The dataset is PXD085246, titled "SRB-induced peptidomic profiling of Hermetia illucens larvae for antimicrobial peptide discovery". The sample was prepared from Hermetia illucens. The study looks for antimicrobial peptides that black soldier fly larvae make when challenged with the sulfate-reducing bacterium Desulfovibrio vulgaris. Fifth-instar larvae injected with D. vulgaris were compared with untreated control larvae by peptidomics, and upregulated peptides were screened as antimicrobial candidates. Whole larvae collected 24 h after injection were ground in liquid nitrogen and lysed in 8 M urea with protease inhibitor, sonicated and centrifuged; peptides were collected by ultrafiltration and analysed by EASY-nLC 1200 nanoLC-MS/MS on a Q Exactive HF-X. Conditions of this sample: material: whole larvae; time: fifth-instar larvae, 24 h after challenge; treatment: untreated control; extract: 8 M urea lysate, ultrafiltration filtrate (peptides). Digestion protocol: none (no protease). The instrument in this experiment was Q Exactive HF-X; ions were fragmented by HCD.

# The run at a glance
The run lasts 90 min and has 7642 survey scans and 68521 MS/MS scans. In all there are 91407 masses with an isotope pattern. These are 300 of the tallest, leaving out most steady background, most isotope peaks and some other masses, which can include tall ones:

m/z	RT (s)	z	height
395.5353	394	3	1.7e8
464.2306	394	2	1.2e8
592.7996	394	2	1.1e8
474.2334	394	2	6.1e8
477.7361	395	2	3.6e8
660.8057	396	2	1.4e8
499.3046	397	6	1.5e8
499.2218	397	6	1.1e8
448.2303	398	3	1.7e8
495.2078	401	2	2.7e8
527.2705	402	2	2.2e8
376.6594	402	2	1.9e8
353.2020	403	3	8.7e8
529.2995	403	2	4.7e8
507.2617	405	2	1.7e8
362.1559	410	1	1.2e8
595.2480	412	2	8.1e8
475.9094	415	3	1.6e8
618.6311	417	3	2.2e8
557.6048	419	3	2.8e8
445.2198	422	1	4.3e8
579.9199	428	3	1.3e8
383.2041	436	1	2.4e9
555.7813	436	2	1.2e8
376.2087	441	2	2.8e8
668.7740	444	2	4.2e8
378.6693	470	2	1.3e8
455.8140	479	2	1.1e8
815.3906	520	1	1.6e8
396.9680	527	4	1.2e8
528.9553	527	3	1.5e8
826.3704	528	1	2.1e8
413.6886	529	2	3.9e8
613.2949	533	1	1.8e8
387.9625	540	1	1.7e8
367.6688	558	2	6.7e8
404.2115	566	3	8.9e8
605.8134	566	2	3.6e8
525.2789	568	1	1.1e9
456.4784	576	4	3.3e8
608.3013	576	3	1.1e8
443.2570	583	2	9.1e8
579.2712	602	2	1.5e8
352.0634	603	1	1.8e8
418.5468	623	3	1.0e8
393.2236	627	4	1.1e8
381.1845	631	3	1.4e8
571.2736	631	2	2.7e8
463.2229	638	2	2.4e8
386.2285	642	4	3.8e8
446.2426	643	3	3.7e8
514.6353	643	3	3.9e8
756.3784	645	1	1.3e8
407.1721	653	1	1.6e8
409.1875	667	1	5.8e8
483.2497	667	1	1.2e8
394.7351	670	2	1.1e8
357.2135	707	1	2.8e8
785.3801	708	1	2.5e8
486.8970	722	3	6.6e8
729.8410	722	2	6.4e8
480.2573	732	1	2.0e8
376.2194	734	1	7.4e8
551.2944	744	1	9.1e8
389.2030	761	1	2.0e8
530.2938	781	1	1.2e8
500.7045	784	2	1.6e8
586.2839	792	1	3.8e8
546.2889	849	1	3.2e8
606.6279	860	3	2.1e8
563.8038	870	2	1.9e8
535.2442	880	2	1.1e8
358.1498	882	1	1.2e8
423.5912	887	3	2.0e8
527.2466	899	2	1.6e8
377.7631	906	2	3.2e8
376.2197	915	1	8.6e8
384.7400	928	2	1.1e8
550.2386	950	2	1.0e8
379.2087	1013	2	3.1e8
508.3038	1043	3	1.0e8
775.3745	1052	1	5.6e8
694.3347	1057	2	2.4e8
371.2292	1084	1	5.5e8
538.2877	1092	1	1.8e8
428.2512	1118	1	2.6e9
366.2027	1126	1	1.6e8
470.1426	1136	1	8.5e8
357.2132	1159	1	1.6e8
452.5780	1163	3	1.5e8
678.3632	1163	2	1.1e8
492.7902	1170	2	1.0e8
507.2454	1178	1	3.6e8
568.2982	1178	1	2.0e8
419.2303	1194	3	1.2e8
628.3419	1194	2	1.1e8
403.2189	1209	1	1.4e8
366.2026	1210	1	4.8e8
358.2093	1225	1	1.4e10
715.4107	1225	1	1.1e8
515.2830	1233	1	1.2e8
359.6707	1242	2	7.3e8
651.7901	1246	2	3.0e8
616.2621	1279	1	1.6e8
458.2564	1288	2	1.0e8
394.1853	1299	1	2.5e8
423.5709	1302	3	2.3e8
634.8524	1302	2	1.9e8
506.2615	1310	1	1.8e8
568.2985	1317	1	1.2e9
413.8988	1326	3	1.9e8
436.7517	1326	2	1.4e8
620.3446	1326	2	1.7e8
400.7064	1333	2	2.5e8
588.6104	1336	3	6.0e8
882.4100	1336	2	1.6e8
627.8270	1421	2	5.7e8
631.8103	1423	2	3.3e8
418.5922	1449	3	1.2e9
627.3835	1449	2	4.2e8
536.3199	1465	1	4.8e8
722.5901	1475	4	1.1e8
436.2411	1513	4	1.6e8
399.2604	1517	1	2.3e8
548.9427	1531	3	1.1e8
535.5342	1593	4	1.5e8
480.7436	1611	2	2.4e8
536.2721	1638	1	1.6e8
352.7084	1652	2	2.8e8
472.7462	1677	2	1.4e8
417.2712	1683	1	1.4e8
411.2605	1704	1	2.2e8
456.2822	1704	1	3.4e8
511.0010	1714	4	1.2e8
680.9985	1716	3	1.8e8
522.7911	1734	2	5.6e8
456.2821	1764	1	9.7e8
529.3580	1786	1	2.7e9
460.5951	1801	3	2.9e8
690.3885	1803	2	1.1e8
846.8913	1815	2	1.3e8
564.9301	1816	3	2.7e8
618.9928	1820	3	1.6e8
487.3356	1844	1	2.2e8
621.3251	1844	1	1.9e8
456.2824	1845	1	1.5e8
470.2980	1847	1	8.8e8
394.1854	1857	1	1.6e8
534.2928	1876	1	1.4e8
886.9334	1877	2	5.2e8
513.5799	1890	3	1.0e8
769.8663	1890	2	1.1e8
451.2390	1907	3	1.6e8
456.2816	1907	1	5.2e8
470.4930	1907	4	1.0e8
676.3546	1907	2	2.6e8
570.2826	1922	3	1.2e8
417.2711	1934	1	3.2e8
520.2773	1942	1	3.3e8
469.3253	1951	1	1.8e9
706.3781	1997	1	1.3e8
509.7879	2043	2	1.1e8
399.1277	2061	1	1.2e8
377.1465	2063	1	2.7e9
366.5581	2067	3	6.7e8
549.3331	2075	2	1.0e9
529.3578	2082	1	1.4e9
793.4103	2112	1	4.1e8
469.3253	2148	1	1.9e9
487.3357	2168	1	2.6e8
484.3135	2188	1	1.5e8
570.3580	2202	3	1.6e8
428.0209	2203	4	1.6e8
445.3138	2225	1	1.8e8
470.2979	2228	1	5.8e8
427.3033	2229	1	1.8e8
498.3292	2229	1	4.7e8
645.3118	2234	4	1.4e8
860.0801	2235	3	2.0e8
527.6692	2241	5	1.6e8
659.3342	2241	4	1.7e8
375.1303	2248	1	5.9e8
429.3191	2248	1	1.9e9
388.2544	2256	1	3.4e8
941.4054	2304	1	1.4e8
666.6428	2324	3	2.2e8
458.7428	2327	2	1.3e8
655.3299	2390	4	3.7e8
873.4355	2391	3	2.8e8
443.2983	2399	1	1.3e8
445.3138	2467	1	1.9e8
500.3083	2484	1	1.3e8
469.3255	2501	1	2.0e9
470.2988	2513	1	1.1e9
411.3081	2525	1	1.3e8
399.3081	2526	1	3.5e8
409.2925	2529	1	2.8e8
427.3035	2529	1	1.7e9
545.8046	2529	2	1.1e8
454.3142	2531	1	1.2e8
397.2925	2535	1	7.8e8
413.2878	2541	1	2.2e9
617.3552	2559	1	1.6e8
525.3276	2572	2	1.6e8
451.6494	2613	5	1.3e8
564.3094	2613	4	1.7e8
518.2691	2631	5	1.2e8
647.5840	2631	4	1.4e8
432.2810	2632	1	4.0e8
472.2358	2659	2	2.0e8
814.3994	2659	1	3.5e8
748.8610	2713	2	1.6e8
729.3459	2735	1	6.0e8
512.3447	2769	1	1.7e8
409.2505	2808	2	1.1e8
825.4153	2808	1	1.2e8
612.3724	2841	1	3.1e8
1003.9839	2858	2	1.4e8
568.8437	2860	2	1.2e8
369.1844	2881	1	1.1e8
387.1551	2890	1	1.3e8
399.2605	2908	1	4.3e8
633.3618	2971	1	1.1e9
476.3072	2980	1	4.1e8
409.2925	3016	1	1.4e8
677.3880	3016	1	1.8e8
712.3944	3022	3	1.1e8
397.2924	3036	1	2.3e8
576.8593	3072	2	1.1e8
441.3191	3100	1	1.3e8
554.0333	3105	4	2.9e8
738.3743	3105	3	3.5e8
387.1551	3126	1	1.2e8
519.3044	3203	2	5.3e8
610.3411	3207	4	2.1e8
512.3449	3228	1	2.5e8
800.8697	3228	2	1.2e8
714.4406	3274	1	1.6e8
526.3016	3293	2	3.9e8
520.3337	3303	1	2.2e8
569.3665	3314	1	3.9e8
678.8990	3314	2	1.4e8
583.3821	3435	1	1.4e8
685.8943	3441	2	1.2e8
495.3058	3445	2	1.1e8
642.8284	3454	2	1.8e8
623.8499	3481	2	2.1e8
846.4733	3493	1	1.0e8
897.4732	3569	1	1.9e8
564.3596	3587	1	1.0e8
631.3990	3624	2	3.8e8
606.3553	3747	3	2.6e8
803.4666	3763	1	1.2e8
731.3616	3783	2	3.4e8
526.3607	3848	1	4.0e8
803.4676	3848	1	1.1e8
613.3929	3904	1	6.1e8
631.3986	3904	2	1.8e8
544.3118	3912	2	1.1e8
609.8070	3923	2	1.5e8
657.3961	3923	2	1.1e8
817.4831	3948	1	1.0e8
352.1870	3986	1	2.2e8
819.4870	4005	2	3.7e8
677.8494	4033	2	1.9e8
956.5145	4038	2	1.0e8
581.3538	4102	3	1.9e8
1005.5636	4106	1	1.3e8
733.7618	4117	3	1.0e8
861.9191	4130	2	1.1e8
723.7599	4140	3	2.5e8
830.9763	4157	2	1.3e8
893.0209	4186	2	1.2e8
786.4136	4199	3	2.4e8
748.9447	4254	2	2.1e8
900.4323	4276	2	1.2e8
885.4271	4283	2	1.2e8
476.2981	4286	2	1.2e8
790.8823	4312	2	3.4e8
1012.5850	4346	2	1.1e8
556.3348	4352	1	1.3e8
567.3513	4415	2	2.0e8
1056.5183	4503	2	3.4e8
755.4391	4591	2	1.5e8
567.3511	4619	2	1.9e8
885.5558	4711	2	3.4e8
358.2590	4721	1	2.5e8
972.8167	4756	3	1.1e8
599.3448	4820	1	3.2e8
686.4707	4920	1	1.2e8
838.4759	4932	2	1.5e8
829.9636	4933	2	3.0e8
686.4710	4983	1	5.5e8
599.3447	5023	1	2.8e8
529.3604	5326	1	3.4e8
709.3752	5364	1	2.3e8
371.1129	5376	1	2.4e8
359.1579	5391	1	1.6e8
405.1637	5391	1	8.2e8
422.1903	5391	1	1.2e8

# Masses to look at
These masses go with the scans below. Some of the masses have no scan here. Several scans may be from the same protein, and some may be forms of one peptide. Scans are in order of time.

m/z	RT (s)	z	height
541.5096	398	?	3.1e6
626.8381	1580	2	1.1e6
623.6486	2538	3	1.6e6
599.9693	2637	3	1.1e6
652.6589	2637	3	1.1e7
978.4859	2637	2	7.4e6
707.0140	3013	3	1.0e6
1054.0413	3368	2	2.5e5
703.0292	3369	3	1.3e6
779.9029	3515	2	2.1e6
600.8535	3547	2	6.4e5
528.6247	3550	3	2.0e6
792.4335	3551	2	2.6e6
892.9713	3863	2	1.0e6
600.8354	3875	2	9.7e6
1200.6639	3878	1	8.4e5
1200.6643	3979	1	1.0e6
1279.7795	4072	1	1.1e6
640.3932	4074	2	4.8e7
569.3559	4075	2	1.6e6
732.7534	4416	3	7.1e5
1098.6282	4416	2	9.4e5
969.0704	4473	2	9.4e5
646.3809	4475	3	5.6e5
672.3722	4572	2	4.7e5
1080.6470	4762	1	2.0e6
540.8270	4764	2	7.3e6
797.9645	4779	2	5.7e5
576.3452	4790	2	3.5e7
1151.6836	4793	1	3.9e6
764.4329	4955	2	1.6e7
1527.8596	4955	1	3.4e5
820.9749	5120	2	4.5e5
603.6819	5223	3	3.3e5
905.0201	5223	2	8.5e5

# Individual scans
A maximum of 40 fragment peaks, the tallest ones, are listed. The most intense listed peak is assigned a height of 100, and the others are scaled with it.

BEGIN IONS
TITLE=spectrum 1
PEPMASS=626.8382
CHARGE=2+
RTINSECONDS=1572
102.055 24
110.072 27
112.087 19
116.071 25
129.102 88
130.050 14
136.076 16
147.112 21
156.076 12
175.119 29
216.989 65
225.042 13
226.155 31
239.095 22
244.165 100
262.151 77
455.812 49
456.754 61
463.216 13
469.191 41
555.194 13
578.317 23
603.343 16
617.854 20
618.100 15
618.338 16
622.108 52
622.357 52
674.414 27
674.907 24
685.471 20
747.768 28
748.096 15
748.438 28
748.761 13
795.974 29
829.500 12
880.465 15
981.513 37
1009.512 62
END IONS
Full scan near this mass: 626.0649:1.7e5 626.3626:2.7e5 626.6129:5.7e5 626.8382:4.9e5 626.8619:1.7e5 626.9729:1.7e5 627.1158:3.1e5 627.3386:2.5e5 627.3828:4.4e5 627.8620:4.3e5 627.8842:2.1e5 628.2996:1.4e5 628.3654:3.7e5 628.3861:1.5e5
Top candidate: RGLYYVAGEPK
Conf.: favoured, 75%
Next best: something unlisted, outside chance, 25%
Fragment assignments: immonium E (102.055) | immonium R-NH3 (112.087) | y1-H2O (129.102) | immonium Y (136.076) | y1 (147.112) | y2-H2O (226.155) | y2 (244.165) | b8 (880.465) | a9 (981.513) | b9 (1009.512)

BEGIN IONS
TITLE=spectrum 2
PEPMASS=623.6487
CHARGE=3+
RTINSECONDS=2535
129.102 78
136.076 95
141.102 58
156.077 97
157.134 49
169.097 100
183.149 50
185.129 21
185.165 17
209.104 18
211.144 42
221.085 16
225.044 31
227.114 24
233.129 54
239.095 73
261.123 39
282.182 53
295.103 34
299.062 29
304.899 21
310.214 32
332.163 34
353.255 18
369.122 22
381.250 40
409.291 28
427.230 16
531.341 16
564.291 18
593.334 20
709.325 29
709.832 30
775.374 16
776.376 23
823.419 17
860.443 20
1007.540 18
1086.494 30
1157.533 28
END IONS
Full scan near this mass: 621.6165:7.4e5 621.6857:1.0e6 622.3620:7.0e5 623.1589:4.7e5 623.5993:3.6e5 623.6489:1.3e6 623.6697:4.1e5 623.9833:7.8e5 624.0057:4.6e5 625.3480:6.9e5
Top candidate: APIVAPYASSYNAHSIAH
Conf.: secure, 99%
Fragment assignments: immonium Y (136.076) | a2 (141.102) | y1 (156.077) | int(IA-CO) (157.134) | b2 (169.097) | int(PI-CO) (183.149) | int(IA) (185.129) | y2-H2O (209.104) | int(PI) (211.144) | y2 (227.114) | int(PY-CO) (233.129) | int(PY) (261.123) | b3 (282.182) | int(PIV) (310.214) | int(APY) (332.163) | a4 (353.255) | b4 (381.250) | y4 (427.230) | y5 (564.291) | y13^2 (709.325) | y13^2 M+1 (709.832) | y10 (1086.494) | y11 (1157.533)

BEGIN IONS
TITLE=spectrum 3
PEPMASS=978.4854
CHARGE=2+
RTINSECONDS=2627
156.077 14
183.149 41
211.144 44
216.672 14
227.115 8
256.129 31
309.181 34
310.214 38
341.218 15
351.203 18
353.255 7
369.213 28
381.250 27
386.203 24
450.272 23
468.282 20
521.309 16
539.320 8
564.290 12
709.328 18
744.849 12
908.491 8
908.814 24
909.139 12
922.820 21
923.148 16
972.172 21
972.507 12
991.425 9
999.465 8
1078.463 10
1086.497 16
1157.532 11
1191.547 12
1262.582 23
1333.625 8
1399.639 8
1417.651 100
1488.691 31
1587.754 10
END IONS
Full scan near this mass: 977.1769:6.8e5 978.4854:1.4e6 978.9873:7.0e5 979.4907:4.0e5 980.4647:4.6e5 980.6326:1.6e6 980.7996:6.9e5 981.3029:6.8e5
Against scan 2, this peptide measures about 87.03 Da heavier. Shared peaks include scan 2's y1, y2, y5, y10, y11 and y13^2. Shifted by that mass: that scan's b2 to 256.129 (b3 here), b3 to 369.213 (b4 here), b4 to 468.282 (b5 here).
Top candidate: SAPIVAPYASSYNAHSIAH
Conf.: secure, 99%
Fragment assignments: y1 (156.077) | int(PI-CO) (183.149) | int(PI) (211.144) | y2 (227.115) | b3 (256.129) | int(PIV) (310.214) | a4 (341.218) | b4-H2O (351.203) | b4 (369.213) | int(APIV) (381.250) | b5-H2O (450.272) | b5 (468.282) | b6-H2O (521.309) | b6 (539.320) | y5 (564.290) | y13^2 (709.328) | y14^2 (744.849) | y9 (999.465) | y10 (1086.497) | y11 (1157.532) | y13-H2O (1399.639) | y13 (1417.651) | y14 (1488.691) | y15 (1587.754)

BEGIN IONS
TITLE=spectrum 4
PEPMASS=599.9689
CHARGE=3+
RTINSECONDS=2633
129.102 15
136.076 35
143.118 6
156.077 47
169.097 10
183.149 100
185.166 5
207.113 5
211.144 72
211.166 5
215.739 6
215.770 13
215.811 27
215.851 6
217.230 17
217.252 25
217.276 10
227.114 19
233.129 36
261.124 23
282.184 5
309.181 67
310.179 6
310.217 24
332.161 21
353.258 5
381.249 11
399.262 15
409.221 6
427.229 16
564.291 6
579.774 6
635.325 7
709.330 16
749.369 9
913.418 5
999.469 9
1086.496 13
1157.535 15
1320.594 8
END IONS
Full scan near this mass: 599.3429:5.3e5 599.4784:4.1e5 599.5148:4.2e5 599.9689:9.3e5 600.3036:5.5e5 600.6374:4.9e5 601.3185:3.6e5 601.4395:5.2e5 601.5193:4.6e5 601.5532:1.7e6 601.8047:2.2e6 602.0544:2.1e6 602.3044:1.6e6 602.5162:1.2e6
Against scan 2, the neutral mass is about 71.04 Da lighter. Recurring here: scan 2's y1, y2, y4, y5, y10, y11 and y13^2. Shifted by that mass: scan 2's b3 to 211.144 (b2 here), b4 to 310.217 (b3 here).
Top candidate: PIVAPYASSYNAHSIAH
Conf.: secure, 99%
Fragment assignments: immonium Y (136.076) | y1 (156.077) | int(AP) (169.097) | a2 (183.149) | b2 (211.144) | y2 (227.114) | int(PY-CO) (233.129) | int(PY) (261.124) | b3 (310.217) | int(APY) (332.161) | b4 (381.249) | y4-H2O (409.221) | y4 (427.229) | y5 (564.291) | y6 (635.325) | y13^2 (709.330) | y7 (749.369) | y9 (999.469) | y10 (1086.496) | y11 (1157.535) | y12 (1320.594)

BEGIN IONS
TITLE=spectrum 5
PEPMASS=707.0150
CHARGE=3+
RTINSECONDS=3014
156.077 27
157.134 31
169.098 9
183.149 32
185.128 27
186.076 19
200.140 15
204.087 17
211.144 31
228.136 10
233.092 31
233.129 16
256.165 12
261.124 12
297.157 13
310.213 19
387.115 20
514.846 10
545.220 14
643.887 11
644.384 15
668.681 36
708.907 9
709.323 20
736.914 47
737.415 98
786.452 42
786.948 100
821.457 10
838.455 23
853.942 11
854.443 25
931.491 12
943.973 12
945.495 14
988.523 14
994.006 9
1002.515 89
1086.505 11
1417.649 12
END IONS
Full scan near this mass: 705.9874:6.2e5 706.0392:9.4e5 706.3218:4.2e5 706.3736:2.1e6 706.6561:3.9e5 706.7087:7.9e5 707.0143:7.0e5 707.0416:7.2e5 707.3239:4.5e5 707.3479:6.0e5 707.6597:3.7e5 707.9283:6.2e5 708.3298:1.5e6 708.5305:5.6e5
Relative to scan 3, this peptide measures about 163.07 Da heavier. Recurring here: that scan's y1, y10, y13 and y13^2.
Top candidate: YSAPIVAPYASSYNAHSIAH
Conf.: uncertain, 60%
Next best: something unlisted, uncertain, 40%
Fragment assignments: y1 (156.077) | b2-H2O (233.092) | y13^2 (709.323) | y10 (1086.505) | y13 (1417.649)

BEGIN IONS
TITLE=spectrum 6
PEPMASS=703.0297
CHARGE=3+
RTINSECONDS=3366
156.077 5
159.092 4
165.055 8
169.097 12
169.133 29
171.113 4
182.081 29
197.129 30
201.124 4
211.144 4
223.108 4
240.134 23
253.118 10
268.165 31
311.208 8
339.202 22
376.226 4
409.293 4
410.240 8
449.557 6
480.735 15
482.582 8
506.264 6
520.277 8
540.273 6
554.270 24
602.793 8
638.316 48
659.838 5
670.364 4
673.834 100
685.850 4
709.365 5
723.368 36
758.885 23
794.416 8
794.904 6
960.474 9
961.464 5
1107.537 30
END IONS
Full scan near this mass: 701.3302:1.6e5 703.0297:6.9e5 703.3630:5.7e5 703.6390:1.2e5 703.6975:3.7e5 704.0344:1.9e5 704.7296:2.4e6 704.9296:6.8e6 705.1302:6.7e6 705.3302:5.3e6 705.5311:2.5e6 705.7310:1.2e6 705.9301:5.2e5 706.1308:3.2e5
Top candidate: NAHSIAHSAAFPAAVAAPVAAY
Conf.: probable, 90%
Fragment assignments: int(PA) (169.097) | int(PV-CO) (169.133) | int(AV) (171.113) | y1 (182.081) | int(PV) (197.129) | int(SI) (201.124) | int(PAA) (240.134) | y2 (253.118) | int(APV) (268.165) | int(PAAV) (339.202) | int(PAAVA) (410.240) | b10^2 (480.735) | y5 (520.277) | b11^2 (554.270) | b12^2 (602.793) | b13^2 (638.316) | b14^2 (673.834) | b15^2 (723.368) | b16^2 (758.885) | b10 (960.474) | b11 (1107.537)

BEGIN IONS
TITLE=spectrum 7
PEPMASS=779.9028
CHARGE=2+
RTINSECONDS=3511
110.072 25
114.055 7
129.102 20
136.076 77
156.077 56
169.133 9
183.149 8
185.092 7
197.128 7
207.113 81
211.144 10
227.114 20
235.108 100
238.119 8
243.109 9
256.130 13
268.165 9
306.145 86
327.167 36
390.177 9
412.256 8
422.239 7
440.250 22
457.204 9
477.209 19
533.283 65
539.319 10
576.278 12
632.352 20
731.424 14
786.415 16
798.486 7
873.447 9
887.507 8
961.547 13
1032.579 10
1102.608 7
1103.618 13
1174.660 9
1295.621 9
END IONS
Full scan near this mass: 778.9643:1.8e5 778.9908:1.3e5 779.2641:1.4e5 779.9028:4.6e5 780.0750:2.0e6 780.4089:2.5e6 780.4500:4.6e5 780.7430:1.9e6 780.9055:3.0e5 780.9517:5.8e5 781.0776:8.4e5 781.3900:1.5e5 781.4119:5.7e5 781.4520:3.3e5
Top candidate: (ac)-ANQTNTGVVVPRNF
Conf.: probable, 90%
Fragment assignments: b1 (114.055) | b4 (457.204) | y4 (533.283) | y5 (632.352) | y6 (731.424) | y8 (887.507) | y10 (1102.608)

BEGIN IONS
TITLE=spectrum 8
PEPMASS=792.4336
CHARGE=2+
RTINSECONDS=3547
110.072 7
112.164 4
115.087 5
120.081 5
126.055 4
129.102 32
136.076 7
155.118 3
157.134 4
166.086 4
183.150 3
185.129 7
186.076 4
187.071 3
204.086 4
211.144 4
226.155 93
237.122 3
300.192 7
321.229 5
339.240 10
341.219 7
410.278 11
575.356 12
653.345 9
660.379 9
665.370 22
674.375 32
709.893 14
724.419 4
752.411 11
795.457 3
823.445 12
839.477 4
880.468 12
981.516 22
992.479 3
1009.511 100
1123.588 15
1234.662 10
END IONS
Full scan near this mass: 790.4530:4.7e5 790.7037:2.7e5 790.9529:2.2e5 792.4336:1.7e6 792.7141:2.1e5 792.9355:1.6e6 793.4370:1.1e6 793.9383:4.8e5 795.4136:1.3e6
Top candidate: RGLYYVAGEPKLAF
Conf.: secure, 99%
Fragment assignments: immonium F (120.081) | immonium Y (136.076) | int(LA-CO) (157.134) | y1 (166.086) | int(LA) (185.129) | int(GE) (187.071) | int(PK) (226.155) | y2 (237.122) | int(PKL) (339.240) | int(PKLA) (410.278) | y5 (575.356) | b5 (653.345) | b12-H2O^2 (665.370) | b12^2 (674.375) | b13^2 (709.893) | a6 (724.419) | b6 (752.411) | a7 (795.457) | b7 (823.445) | b8 (880.468) | a9 (981.516) | b9-NH3 (992.479) | b9 (1009.511) | b11 (1234.662)

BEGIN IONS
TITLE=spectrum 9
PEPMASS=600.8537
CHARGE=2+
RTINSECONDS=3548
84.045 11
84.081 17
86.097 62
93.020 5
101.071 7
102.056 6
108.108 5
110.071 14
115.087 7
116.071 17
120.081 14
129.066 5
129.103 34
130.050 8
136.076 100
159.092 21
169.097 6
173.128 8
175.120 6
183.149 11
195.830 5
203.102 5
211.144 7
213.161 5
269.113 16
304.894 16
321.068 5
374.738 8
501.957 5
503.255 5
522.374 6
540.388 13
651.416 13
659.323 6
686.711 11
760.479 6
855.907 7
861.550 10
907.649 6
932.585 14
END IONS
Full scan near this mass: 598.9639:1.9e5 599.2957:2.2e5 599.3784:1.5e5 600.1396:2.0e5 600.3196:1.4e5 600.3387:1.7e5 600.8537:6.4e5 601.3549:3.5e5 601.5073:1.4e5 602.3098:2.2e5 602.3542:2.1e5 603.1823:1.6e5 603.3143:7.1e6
Top candidate: KPGLLAAPLAYS
Conf.: probable, 85%
Next best: something unlisted, outside chance, 15%
Fragment assignments: immonium K-NH3 (84.081) | immonium L/I (86.097) | immonium Y (136.076) | int(AP) (169.097) | int(PL-CO) (183.149) | int(PL) (211.144) | y2 (269.113) | b8^2 (374.738) | b7 (651.416) | b9 (861.550) | b10 (932.585)

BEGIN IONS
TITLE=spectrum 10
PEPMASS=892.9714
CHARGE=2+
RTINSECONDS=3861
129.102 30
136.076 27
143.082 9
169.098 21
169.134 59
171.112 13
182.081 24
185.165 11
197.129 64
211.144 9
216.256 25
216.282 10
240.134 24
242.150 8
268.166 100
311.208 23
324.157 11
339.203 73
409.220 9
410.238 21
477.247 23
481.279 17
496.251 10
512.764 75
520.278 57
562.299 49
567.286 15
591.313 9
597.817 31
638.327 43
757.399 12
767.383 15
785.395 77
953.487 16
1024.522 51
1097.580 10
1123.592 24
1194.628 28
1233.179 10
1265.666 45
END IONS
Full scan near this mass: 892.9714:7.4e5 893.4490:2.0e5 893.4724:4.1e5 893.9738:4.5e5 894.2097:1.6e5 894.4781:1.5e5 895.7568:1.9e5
Against scan 6, the neutral mass is about 322.14 Da lighter. Shared peaks include scan 6's y1 and y5. Moved by the same mass, divided by the ion's charge: scan 6's b10 to 638.327 (b7 here), b11 to 785.395 (b8 here), b13^2 to 477.247 (b10^2 here), b14^2 to 512.764 (b11^2 here), b15^2 to 562.299 (b12^2 here).
Top candidate: SIAHSAAFPAAVAAPVAAY
Conf.: secure, 99%
Fragment assignments: immonium Y (136.076) | int(AA) (143.082) | int(PA) (169.098) | int(PV-CO) (169.134) | int(AV) (171.112) | y1 (182.081) | int(PV) (197.129) | int(PAA) (240.134) | int(AAV) (242.150) | int(APV) (268.166) | y3 (324.157) | int(PAAV) (339.203) | b4 (409.220) | int(PAAVA) (410.238) | b10^2 (477.247) | int(PAAVAA) (481.279) | b5 (496.251) | b11^2 (512.764) | y5 (520.278) | b12^2 (562.299) | b6 (567.286) | y6 (591.313) | b13^2 (597.817) | b7 (638.327) | y16^2 (757.399) | b8-H2O (767.383) | b8 (785.395) | b10 (953.487) | b11 (1024.522) | b12 (1123.592) | b13 (1194.628) | b14 (1265.666)

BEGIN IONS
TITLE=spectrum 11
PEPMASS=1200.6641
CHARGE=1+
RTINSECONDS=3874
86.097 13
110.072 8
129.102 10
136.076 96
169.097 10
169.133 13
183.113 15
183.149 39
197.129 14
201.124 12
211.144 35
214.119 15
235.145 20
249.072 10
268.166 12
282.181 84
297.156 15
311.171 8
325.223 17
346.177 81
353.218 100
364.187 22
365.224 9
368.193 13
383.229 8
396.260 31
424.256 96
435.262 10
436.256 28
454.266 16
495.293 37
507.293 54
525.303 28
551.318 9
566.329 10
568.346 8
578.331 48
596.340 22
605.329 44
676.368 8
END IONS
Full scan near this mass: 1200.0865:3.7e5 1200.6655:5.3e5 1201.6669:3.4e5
Top candidate: TAPIAAAPLAAAY
Conf.: probable, 90%
Fragment assignments: immonium L/I (86.097) | immonium Y (136.076) | int(AAA) (214.119) | int(API) (282.181) | int(AAAP) (311.171) | int(APIA) (353.218) | b4 (383.229) | int(PIAAA) (424.256) | b5 (454.266) | b6-H2O (507.293) | b6 (525.303) | a7 (568.346) | b7-H2O (578.331) | b7 (596.340) | y6 (605.329) | y7 (676.368)

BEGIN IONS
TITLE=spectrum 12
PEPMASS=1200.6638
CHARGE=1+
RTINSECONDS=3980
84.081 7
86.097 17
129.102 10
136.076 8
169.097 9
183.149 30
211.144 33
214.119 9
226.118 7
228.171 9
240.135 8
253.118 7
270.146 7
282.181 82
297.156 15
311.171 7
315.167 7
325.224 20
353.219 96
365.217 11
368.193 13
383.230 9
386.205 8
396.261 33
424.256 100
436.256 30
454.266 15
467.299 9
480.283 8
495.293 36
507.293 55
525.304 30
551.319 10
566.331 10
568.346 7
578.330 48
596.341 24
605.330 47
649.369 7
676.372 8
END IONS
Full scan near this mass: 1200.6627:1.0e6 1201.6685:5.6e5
Same precursor as scan 11, but 2 min later. Shared peaks include scan 11's b4, b5, b6, b7, y6 and y7.
Top candidate: TAPIAAAPLAAAY
Conf.: secure, 99%
Fragment assignments: immonium L/I (86.097) | immonium Y (136.076) | int(AAA) (214.119) | int(AAP) (240.135) | y2 (253.118) | b3 (270.146) | int(API) (282.181) | int(AAAP) (311.171) | int(APIA) (353.219) | b4 (383.230) | int(PIAAA) (424.256) | b5 (454.266) | b6-H2O (507.293) | b6 (525.304) | a7 (568.346) | b7-H2O (578.330) | b7 (596.341) | y6 (605.330) | y7 (676.372)

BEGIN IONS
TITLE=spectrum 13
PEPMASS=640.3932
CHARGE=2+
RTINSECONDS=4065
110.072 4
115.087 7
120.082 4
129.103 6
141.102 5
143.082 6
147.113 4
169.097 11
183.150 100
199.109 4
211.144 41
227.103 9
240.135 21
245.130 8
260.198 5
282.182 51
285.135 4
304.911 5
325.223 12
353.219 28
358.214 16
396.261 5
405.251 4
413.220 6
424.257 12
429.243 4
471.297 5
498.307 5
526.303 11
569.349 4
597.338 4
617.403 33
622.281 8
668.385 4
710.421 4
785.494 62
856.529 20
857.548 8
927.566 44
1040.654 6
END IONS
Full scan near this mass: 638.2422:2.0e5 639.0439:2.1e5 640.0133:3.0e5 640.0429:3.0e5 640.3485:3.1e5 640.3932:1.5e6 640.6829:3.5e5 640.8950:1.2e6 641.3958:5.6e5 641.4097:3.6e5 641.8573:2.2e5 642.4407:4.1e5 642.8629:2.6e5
Top candidate: AAPIAAPAPFLLK
Conf.: secure, 99%
Fragment assignments: a2 (115.087) | immonium F (120.082) | y1-H2O (129.103) | int(AP-CO) (141.102) | b2 (143.082) | y1 (147.113) | int(AP) (169.097) | int(PI-CO) (183.150) | int(PI) (211.144) | b3 (240.135) | int(PF) (245.130) | y2 (260.198) | int(API) (282.182) | a4 (325.223) | b4 (353.219) | int(PFL) (358.214) | a5 (396.261) | int(PAPF) (413.220) | b5 (424.257) | int(PFLL) (471.297) | int(PAPFL) (526.303) | y5 (617.403) | y7 (785.494) | y8 (856.529) | y9 (927.566) | y10 (1040.654)

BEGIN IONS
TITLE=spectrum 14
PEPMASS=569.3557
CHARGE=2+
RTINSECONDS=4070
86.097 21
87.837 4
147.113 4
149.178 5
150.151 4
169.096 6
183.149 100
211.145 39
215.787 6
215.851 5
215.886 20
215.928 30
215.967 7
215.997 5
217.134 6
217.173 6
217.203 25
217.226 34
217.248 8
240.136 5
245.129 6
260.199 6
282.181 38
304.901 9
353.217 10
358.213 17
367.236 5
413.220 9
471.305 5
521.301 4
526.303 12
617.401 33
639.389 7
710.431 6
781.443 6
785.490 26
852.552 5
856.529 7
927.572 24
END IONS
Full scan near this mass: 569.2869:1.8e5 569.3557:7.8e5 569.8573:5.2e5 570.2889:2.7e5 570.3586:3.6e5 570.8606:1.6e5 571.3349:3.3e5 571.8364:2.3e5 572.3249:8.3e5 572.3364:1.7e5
Relative to scan 13, this peptide measures about 142.08 Da lighter. Shared peaks include scan 13's y1, y2, y5, y7, y8 and y9. Moved by the same mass: scan 13's b4 to 211.145 (b2 here), b5 to 282.181 (b3 here).
Top candidate: PIAAPAPFLLK
Conf.: secure, 99%
Fragment assignments: immonium L/I (86.097) | y1 (147.113) | int(AP) (169.096) | a2 (183.149) | b2 (211.145) | int(PF-CO) (217.134) | int(AAP) (240.136) | int(PF) (245.129) | y2 (260.199) | b3 (282.181) | b4 (353.217) | int(PFL) (358.213) | int(PAPF) (413.220) | b6 (521.301) | int(PAPFL) (526.303) | y5 (617.401) | int(PAPFLL) (639.389) | y7 (785.490) | y8 (856.529) | y9 (927.572)

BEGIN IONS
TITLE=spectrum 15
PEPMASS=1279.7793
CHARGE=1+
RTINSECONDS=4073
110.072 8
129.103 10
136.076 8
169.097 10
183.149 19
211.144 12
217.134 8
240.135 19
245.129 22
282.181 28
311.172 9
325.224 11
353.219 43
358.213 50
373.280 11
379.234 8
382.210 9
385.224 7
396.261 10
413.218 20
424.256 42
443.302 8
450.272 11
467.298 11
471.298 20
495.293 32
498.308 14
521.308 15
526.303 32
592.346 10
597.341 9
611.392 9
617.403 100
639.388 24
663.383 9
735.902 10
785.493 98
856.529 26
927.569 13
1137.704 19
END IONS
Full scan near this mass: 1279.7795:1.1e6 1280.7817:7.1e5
Same neutral mass as scan 13, at another charge and at about the same time. The peaks in common include that scan's b3, b4, b5, y5, y7, y8 and y9.
Top candidate: AAPIAAPAPFLLK
Conf.: secure, 99%
Fragment assignments: y1-H2O (129.103) | int(AP) (169.097) | int(PI-CO) (183.149) | int(PI) (211.144) | int(PF-CO) (217.134) | b3 (240.135) | int(PF) (245.129) | int(API) (282.181) | int(AAPA) (311.172) | a4 (325.224) | b4 (353.219) | int(PFL) (358.213) | y3 (373.280) | a5 (396.261) | int(PAPF) (413.218) | b5 (424.256) | int(PIAAP) (450.272) | a6 (467.298) | int(PFLL) (471.298) | b6 (495.293) | int(PIAAPA) (521.308) | int(PAPFL) (526.303) | b7 (592.346) | y5 (617.403) | int(PAPFLL) (639.388) | b8 (663.383) | y7 (785.493) | y8 (856.529) | y9 (927.569) | y11 (1137.704)

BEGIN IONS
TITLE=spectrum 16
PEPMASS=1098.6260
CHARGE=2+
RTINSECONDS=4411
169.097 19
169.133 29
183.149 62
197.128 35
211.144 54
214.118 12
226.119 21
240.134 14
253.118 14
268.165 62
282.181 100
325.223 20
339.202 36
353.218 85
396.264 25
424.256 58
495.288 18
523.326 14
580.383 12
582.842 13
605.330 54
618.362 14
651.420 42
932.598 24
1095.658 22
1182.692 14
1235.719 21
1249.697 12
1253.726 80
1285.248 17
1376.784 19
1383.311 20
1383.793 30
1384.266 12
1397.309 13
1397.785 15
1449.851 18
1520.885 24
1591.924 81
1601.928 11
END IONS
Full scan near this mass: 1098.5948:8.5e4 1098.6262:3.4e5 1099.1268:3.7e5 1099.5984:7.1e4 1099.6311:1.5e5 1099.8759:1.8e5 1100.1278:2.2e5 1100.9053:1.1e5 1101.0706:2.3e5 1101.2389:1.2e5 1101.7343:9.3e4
Top candidate: KPGLLAAPLAYSAPVAAPIAAAY
Conf.: secure, 99%
Fragment assignments: int(AAA) (214.118) | int(AAP) (240.134) | y2 (253.118) | int(PGL) (268.165) | int(APL) (282.181) | int(APVA) (339.202) | int(LAAP) (353.218) | b4 (396.264) | int(PIAAA) (424.256) | int(PGLLAA) (523.326) | b6 (580.383) | b12-H2O^2 (582.842) | y6 (605.330) | b13-H2O^2 (618.362) | b7 (651.420) | b10 (932.598) | b11 (1095.658) | b12 (1182.692) | b13-H2O (1235.719) | b13 (1253.726) | b15 (1449.851) | b16 (1520.885) | b17 (1591.924)

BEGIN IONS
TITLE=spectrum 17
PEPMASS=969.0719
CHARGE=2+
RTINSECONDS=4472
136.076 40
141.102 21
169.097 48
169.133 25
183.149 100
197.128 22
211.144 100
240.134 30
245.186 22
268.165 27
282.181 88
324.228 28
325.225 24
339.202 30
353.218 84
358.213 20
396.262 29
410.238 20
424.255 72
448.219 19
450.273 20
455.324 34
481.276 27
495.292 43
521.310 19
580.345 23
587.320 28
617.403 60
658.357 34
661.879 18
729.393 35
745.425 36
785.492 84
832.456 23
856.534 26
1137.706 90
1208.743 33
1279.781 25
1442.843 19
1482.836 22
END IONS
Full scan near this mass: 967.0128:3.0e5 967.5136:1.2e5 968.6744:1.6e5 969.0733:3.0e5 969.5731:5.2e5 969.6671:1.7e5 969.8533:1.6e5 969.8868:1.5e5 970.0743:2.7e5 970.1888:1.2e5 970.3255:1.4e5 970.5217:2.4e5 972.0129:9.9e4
Compared with scan 15, this peptide measures about 657.36 Da heavier. The peaks in common include scan 15's y5, y7, y8 and y11.
Top candidate: APLAAAYAAPIAAPAPFLLK
Conf.: secure, 99%
Fragment assignments: immonium Y (136.076) | a2 (141.102) | b2 (169.097) | int(PL-CO) (183.149) | int(PL) (211.144) | int(AAP) (240.134) | b3 (282.181) | a4 (325.225) | b4 (353.218) | int(PFL) (358.213) | a5 (396.262) | b5 (424.255) | int(PIAAP) (450.273) | b6 (495.292) | int(PIAAPA) (521.310) | int(PLAAAY) (587.320) | y5 (617.403) | b7 (658.357) | b8 (729.393) | y7 (785.492) | y8 (856.534) | y11 (1137.706) | y12 (1208.743) | y13 (1279.781) | y14 (1442.843)

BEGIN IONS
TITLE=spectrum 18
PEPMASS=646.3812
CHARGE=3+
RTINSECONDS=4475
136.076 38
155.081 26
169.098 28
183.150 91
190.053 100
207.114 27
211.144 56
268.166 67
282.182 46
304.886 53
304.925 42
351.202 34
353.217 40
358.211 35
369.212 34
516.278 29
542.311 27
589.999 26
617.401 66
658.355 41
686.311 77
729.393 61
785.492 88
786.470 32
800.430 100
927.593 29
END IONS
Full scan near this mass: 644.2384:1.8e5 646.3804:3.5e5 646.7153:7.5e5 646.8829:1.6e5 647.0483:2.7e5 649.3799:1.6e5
Same neutral mass as scan 17, at another charge and at about the same time. The peaks in common include that scan's b2, b3, b4, b7, b8, y5 and y7.
Top candidate: APLAAAYAAPIAAPAPFLLK
Conf.: probable, 90%
Fragment assignments: immonium Y (136.076) | b2 (169.098) | b3 (282.182) | b4 (353.217) | int(PFL) (358.211) | y5 (617.401) | b7 (658.355) | b8 (729.393) | y7 (785.492) | b9 (800.430)

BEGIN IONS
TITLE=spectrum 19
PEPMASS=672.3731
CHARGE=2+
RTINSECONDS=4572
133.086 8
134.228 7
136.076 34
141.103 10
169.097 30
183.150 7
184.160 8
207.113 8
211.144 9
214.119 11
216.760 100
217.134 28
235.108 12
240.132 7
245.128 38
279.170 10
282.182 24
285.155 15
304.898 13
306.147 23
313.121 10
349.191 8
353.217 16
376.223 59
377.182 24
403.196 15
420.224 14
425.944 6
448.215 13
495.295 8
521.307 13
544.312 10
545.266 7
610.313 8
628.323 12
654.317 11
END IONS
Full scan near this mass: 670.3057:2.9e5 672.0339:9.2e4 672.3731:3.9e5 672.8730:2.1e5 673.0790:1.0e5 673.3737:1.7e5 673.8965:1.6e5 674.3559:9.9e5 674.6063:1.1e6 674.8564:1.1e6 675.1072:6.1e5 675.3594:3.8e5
Top candidate: AAYAAPIAAPAPFL
Conf.: secure, 98%
Fragment assignments: immonium Y (136.076) | int(AAP) (240.132) | y2 (279.170) | int(API) (282.182) | b3 (306.147) | int(AAPI) (353.217) | y3 (376.223) | b4 (377.182) | int(YAAP) (403.196) | a5 (420.224) | b5 (448.215) | int(PIAAPA) (521.307) | y5 (544.312) | b6 (545.266)

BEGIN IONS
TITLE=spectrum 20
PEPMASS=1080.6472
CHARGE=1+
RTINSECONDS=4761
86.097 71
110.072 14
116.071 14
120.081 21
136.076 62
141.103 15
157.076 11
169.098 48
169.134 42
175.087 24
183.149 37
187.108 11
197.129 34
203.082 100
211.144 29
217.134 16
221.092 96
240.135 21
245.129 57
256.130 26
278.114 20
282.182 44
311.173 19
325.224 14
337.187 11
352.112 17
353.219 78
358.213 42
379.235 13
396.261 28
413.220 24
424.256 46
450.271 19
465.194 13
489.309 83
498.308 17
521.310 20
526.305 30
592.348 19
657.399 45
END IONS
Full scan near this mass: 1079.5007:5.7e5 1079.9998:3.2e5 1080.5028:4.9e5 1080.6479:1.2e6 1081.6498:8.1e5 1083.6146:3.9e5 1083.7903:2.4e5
Against scan 18, the neutral mass is about 856.48 Da lighter. The peaks in common include scan 18's b2, b3 and b4.
Top candidate: APIAAPAPFLL
Conf.: secure, 99%
Fragment assignments: immonium L/I (86.097) | immonium F (120.081) | a2 (141.103) | b2 (169.098) | int(AAP) (240.135) | b3 (282.182) | int(AAPA) (311.173) | a4 (325.224) | int(APAP) (337.187) | b4 (353.219) | int(PFL) (358.213) | a5 (396.261) | int(PAPF) (413.220) | b5 (424.256) | int(PIAAP) (450.271) | y4 (489.309) | b6 (521.310) | int(PAPFL) (526.305) | b7 (592.348) | y6 (657.399)

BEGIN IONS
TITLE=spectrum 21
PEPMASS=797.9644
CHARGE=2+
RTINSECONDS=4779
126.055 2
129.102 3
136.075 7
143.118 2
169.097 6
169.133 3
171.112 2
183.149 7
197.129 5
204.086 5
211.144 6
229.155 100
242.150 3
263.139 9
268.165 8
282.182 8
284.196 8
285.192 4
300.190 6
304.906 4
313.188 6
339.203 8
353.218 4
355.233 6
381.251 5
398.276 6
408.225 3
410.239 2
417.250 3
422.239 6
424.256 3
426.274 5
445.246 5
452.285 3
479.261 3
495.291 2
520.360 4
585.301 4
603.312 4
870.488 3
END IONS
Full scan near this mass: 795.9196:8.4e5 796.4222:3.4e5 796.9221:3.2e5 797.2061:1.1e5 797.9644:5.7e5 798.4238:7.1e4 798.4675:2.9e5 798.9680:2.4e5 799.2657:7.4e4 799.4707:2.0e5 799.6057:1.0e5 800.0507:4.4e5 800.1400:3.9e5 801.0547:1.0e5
Top candidate: GLLAAPLAYSAPVAAPI
Conf.: probable, 90%
Fragment assignments: immonium Y (136.075) | a2 (143.118) | int(AP) (169.097) | int(PV-CO) (169.133) | b2 (171.112) | int(PV) (197.129) | y2-H2O (211.144) | y2 (229.155) | int(VAA) (242.150) | int(APV) (268.165) | y3-H2O (282.182) | b3 (284.196) | y3 (300.190) | int(APVA) (339.203) | y4-H2O (353.218) | b4 (355.233) | a5 (398.276) | b5 (426.274) | int(PLAY) (445.246) | int(PLAYSA) (603.312)

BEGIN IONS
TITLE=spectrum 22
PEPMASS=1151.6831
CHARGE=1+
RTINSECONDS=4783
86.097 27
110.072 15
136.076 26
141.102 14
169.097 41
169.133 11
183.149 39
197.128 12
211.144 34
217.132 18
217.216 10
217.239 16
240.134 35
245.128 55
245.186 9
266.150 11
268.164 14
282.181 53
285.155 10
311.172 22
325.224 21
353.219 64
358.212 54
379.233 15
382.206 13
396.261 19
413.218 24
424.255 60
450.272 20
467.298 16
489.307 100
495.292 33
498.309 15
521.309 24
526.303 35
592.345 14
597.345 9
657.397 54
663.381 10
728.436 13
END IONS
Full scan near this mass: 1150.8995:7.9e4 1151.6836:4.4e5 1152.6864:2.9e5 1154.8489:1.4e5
Against scan 20, the neutral mass is about 71.04 Da heavier. Recurring here: scan 20's y4 and y6. Moved by the same mass: that scan's b2 to 240.134 (b3 here), b3 to 353.219 (b4 here), b4 to 424.255 (b5 here), b5 to 495.292 (b6 here), b6 to 592.345 (b7 here).
Top candidate: AAPIAAPAPFLL
Conf.: secure, 99%
Fragment assignments: immonium L/I (86.097) | b3 (240.134) | y2 (245.186) | int(PAP) (266.150) | int(API) (282.181) | int(AAPA) (311.172) | a4 (325.224) | b4 (353.219) | int(PFL) (358.212) | a5 (396.261) | int(PAPF) (413.218) | b5 (424.255) | int(PIAAP) (450.272) | a6 (467.298) | y4 (489.307) | b6 (495.292) | int(PIAAPA) (521.309) | int(PAPFL) (526.303) | b7 (592.345) | y6 (657.397) | b8 (663.381) | y7 (728.436)

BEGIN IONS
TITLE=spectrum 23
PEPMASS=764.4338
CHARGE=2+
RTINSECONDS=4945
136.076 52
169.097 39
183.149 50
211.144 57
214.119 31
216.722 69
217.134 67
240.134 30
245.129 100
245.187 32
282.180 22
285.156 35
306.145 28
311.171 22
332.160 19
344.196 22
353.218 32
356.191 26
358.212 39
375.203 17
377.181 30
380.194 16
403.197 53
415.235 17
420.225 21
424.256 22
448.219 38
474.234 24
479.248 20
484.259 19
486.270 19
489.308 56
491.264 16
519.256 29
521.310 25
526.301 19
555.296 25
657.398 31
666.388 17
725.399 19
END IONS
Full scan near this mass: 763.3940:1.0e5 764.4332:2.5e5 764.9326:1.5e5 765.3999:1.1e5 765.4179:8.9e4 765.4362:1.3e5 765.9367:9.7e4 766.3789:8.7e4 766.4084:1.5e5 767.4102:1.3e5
Relative to scan 22, this peptide measures about 376.18 Da heavier. Recurring here: scan 22's y2, y4 and y6.
Top candidate: AAAYAAPIAAPAPFLL
Conf.: probable, 90%
Fragment assignments: immonium Y (136.076) | b3 (214.119) | int(AAP) (240.134) | y2 (245.187) | int(API) (282.180) | int(AAY) (306.145) | int(AAPA) (311.171) | int(AAPI) (353.218) | int(PFL) (358.212) | b4 (377.181) | int(YAAP) (403.197) | a5 (420.225) | b5 (448.219) | y4 (489.308) | a6 (491.264) | b6 (519.256) | int(PIAAPA) (521.310) | int(PAPFL) (526.301) | y6 (657.398)

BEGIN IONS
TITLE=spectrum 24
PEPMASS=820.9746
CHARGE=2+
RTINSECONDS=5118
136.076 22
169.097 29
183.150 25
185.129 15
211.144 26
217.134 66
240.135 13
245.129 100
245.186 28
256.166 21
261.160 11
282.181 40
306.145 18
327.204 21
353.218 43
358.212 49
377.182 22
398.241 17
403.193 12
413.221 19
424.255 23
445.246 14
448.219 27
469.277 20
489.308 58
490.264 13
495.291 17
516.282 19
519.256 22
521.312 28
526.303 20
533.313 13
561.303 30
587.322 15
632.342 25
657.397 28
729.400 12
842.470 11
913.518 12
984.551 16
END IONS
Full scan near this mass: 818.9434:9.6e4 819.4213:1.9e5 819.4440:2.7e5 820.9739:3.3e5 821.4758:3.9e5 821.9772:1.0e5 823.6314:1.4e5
Against scan 23, this peptide measures about 113.08 Da heavier. Shared peaks include scan 23's y2, y4 and y6. Shifted by that mass: scan 23's b3 to 327.204 (b4 here), b4 to 490.264 (b5 here), b5 to 561.303 (b6 here), b6 to 632.342 (b7 here).
Top candidate: LAAAYAAPIAAPAPFLL
Conf.: secure, 99%
Fragment assignments: immonium Y (136.076) | b2 (185.129) | int(AAP) (240.135) | y2 (245.186) | b3 (256.166) | int(API) (282.181) | int(AAY) (306.145) | b4 (327.204) | int(AAPI) (353.218) | int(PFL) (358.212) | int(AAAY) (377.182) | int(PAPF) (413.221) | y4 (489.308) | b5 (490.264) | int(PIAAPA) (521.312) | int(PAPFL) (526.303) | b6 (561.303) | b7 (632.342) | y6 (657.397) | b8 (729.400) | b9 (842.470) | b10 (913.518) | b11 (984.551)

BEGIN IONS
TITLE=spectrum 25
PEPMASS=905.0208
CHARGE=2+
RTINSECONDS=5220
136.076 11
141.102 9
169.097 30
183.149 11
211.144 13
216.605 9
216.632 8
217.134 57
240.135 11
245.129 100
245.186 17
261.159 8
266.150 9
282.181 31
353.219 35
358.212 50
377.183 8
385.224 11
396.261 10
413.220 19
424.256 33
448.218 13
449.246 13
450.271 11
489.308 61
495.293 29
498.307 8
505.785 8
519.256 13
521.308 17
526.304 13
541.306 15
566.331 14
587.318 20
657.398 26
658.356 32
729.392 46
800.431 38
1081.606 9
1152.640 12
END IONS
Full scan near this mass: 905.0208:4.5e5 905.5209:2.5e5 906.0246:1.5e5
Relative to scan 18, the neutral mass is about 128.09 Da lighter. Recurring here: that scan's b2, b3, b4, b7, b8 and b9. Moved by the same mass: scan 18's y5 to 489.308 (y4 here), y7 to 657.398 (y6 here).
Top candidate: APLAAAYAAPIAAPAPFLL
Conf.: secure, 99%
Fragment assignments: immonium Y (136.076) | a2 (141.102) | b2 (169.097) | int(PL-CO) (183.149) | int(PL) (211.144) | int(PF-CO) (217.134) | int(AAP) (240.135) | int(PF) (245.129) | y2 (245.186) | int(FL) (261.159) | int(PAP) (266.150) | b3 (282.181) | b4 (353.219) | int(PFL) (358.212) | int(AAAY) (377.183) | a5 (396.261) | int(PAPF) (413.220) | b5 (424.256) | int(PIAAP) (450.271) | y4 (489.308) | b6 (495.293) | int(PIAAPA) (521.308) | int(PAPFL) (526.304) | int(PLAAAY) (587.318) | y6 (657.398) | b7 (658.356) | b8 (729.392) | b9 (800.431) | b12 (1081.606) | b13 (1152.640)

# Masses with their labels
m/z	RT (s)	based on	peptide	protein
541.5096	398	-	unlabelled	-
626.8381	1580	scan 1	RGLYYVAGEPK (uncertain)	Large ribosomal subunit protein uL30 (A0A7R8YUH5), if the peptide is right
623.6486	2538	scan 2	APIVAPYASSYNAHSIAH	Uncharacterized protein (A0A7R8ULI3)
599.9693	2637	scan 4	PIVAPYASSYNAHSIAH	Uncharacterized protein (A0A7R8ULI3)
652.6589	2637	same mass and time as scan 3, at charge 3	SAPIVAPYASSYNAHSIAH	Uncharacterized protein (A0A7R8ULI3)
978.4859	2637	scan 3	SAPIVAPYASSYNAHSIAH	Uncharacterized protein (A0A7R8ULI3)
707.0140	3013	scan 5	YSAPIVAPYASSYNAHSIAH (uncertain)	Uncharacterized protein (A0A7R8ULI3), if the peptide is right
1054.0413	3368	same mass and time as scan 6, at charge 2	NAHSIAHSAAFPAAVAAPVAAY	Uncharacterized protein (A0A7R8ULI3)
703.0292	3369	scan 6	NAHSIAHSAAFPAAVAAPVAAY	Uncharacterized protein (A0A7R8ULI3)
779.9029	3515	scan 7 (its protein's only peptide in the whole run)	(ac)-ANQTNTGVVVPRNF	UBC core domain-containing protein (A0A7R8YS93) (rests on one peptide)
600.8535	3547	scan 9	KPGLLAAPLAYS	Uncharacterized protein (A0A7R8ULI3)
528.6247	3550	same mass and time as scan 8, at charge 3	RGLYYVAGEPKLAF	Large ribosomal subunit protein uL30 (A0A7R8YUH5)
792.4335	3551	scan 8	RGLYYVAGEPKLAF	Large ribosomal subunit protein uL30 (A0A7R8YUH5)
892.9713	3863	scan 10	SIAHSAAFPAAVAAPVAAY	Uncharacterized protein (A0A7R8ULI3)
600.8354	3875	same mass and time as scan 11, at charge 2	TAPIAAAPLAAAY	Uncharacterized protein (A0A7R8ULI3)
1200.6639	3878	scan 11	TAPIAAAPLAAAY	Uncharacterized protein (A0A7R8ULI3)
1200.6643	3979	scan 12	TAPIAAAPLAAAY	Uncharacterized protein (A0A7R8ULI3)
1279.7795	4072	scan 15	AAPIAAPAPFLLK	Uncharacterized protein (A0A7R8ULI3)
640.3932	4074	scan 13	AAPIAAPAPFLLK	Uncharacterized protein (A0A7R8ULI3)
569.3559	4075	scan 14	PIAAPAPFLLK	Uncharacterized protein (A0A7R8ULI3)
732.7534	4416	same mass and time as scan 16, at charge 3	KPGLLAAPLAYSAPVAAPIAAAY	Uncharacterized protein (A0A7R8ULI3)
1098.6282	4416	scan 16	KPGLLAAPLAYSAPVAAPIAAAY	Uncharacterized protein (A0A7R8ULI3)
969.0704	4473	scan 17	APLAAAYAAPIAAPAPFLLK	Uncharacterized protein (A0A7R8ULI3)
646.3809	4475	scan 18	APLAAAYAAPIAAPAPFLLK	Uncharacterized protein (A0A7R8ULI3)
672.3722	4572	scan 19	AAYAAPIAAPAPFL	Uncharacterized protein (A0A7R8ULI3)
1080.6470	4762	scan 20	APIAAPAPFLL	Uncharacterized protein (A0A7R8ULI3)
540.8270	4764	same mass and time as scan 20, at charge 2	APIAAPAPFLL	Uncharacterized protein (A0A7R8ULI3)
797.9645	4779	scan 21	GLLAAPLAYSAPVAAPI	Uncharacterized protein (A0A7R8ULI3)
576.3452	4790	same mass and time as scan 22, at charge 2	AAPIAAPAPFLL	Uncharacterized protein (A0A7R8ULI3)
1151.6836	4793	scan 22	AAPIAAPAPFLL	Uncharacterized protein (A0A7R8ULI3)
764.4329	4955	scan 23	AAAYAAPIAAPAPFLL	Uncharacterized protein (A0A7R8ULI3)
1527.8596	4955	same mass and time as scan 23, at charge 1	AAAYAAPIAAPAPFLL	Uncharacterized protein (A0A7R8ULI3)
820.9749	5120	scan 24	LAAAYAAPIAAPAPFLL	Uncharacterized protein (A0A7R8ULI3)
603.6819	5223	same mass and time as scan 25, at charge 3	APLAAAYAAPIAAPAPFLL	Uncharacterized protein (A0A7R8ULI3)
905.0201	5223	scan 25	APLAAAYAAPIAAPAPFLL	Uncharacterized protein (A0A7R8ULI3)

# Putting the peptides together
- Scans 2, 3, 4, 6, 9, 10, 11, 12, 13, 14, 15, 16, 17, 18, 19, 20, 21, 22, 23, 24 and 25: 18 peptides of Uncharacterized protein (HERILL_LOCUS5706, A0A7R8ULI3). These scans cover residues 18-100 of its 100 residues. Scan 5 may belong here too.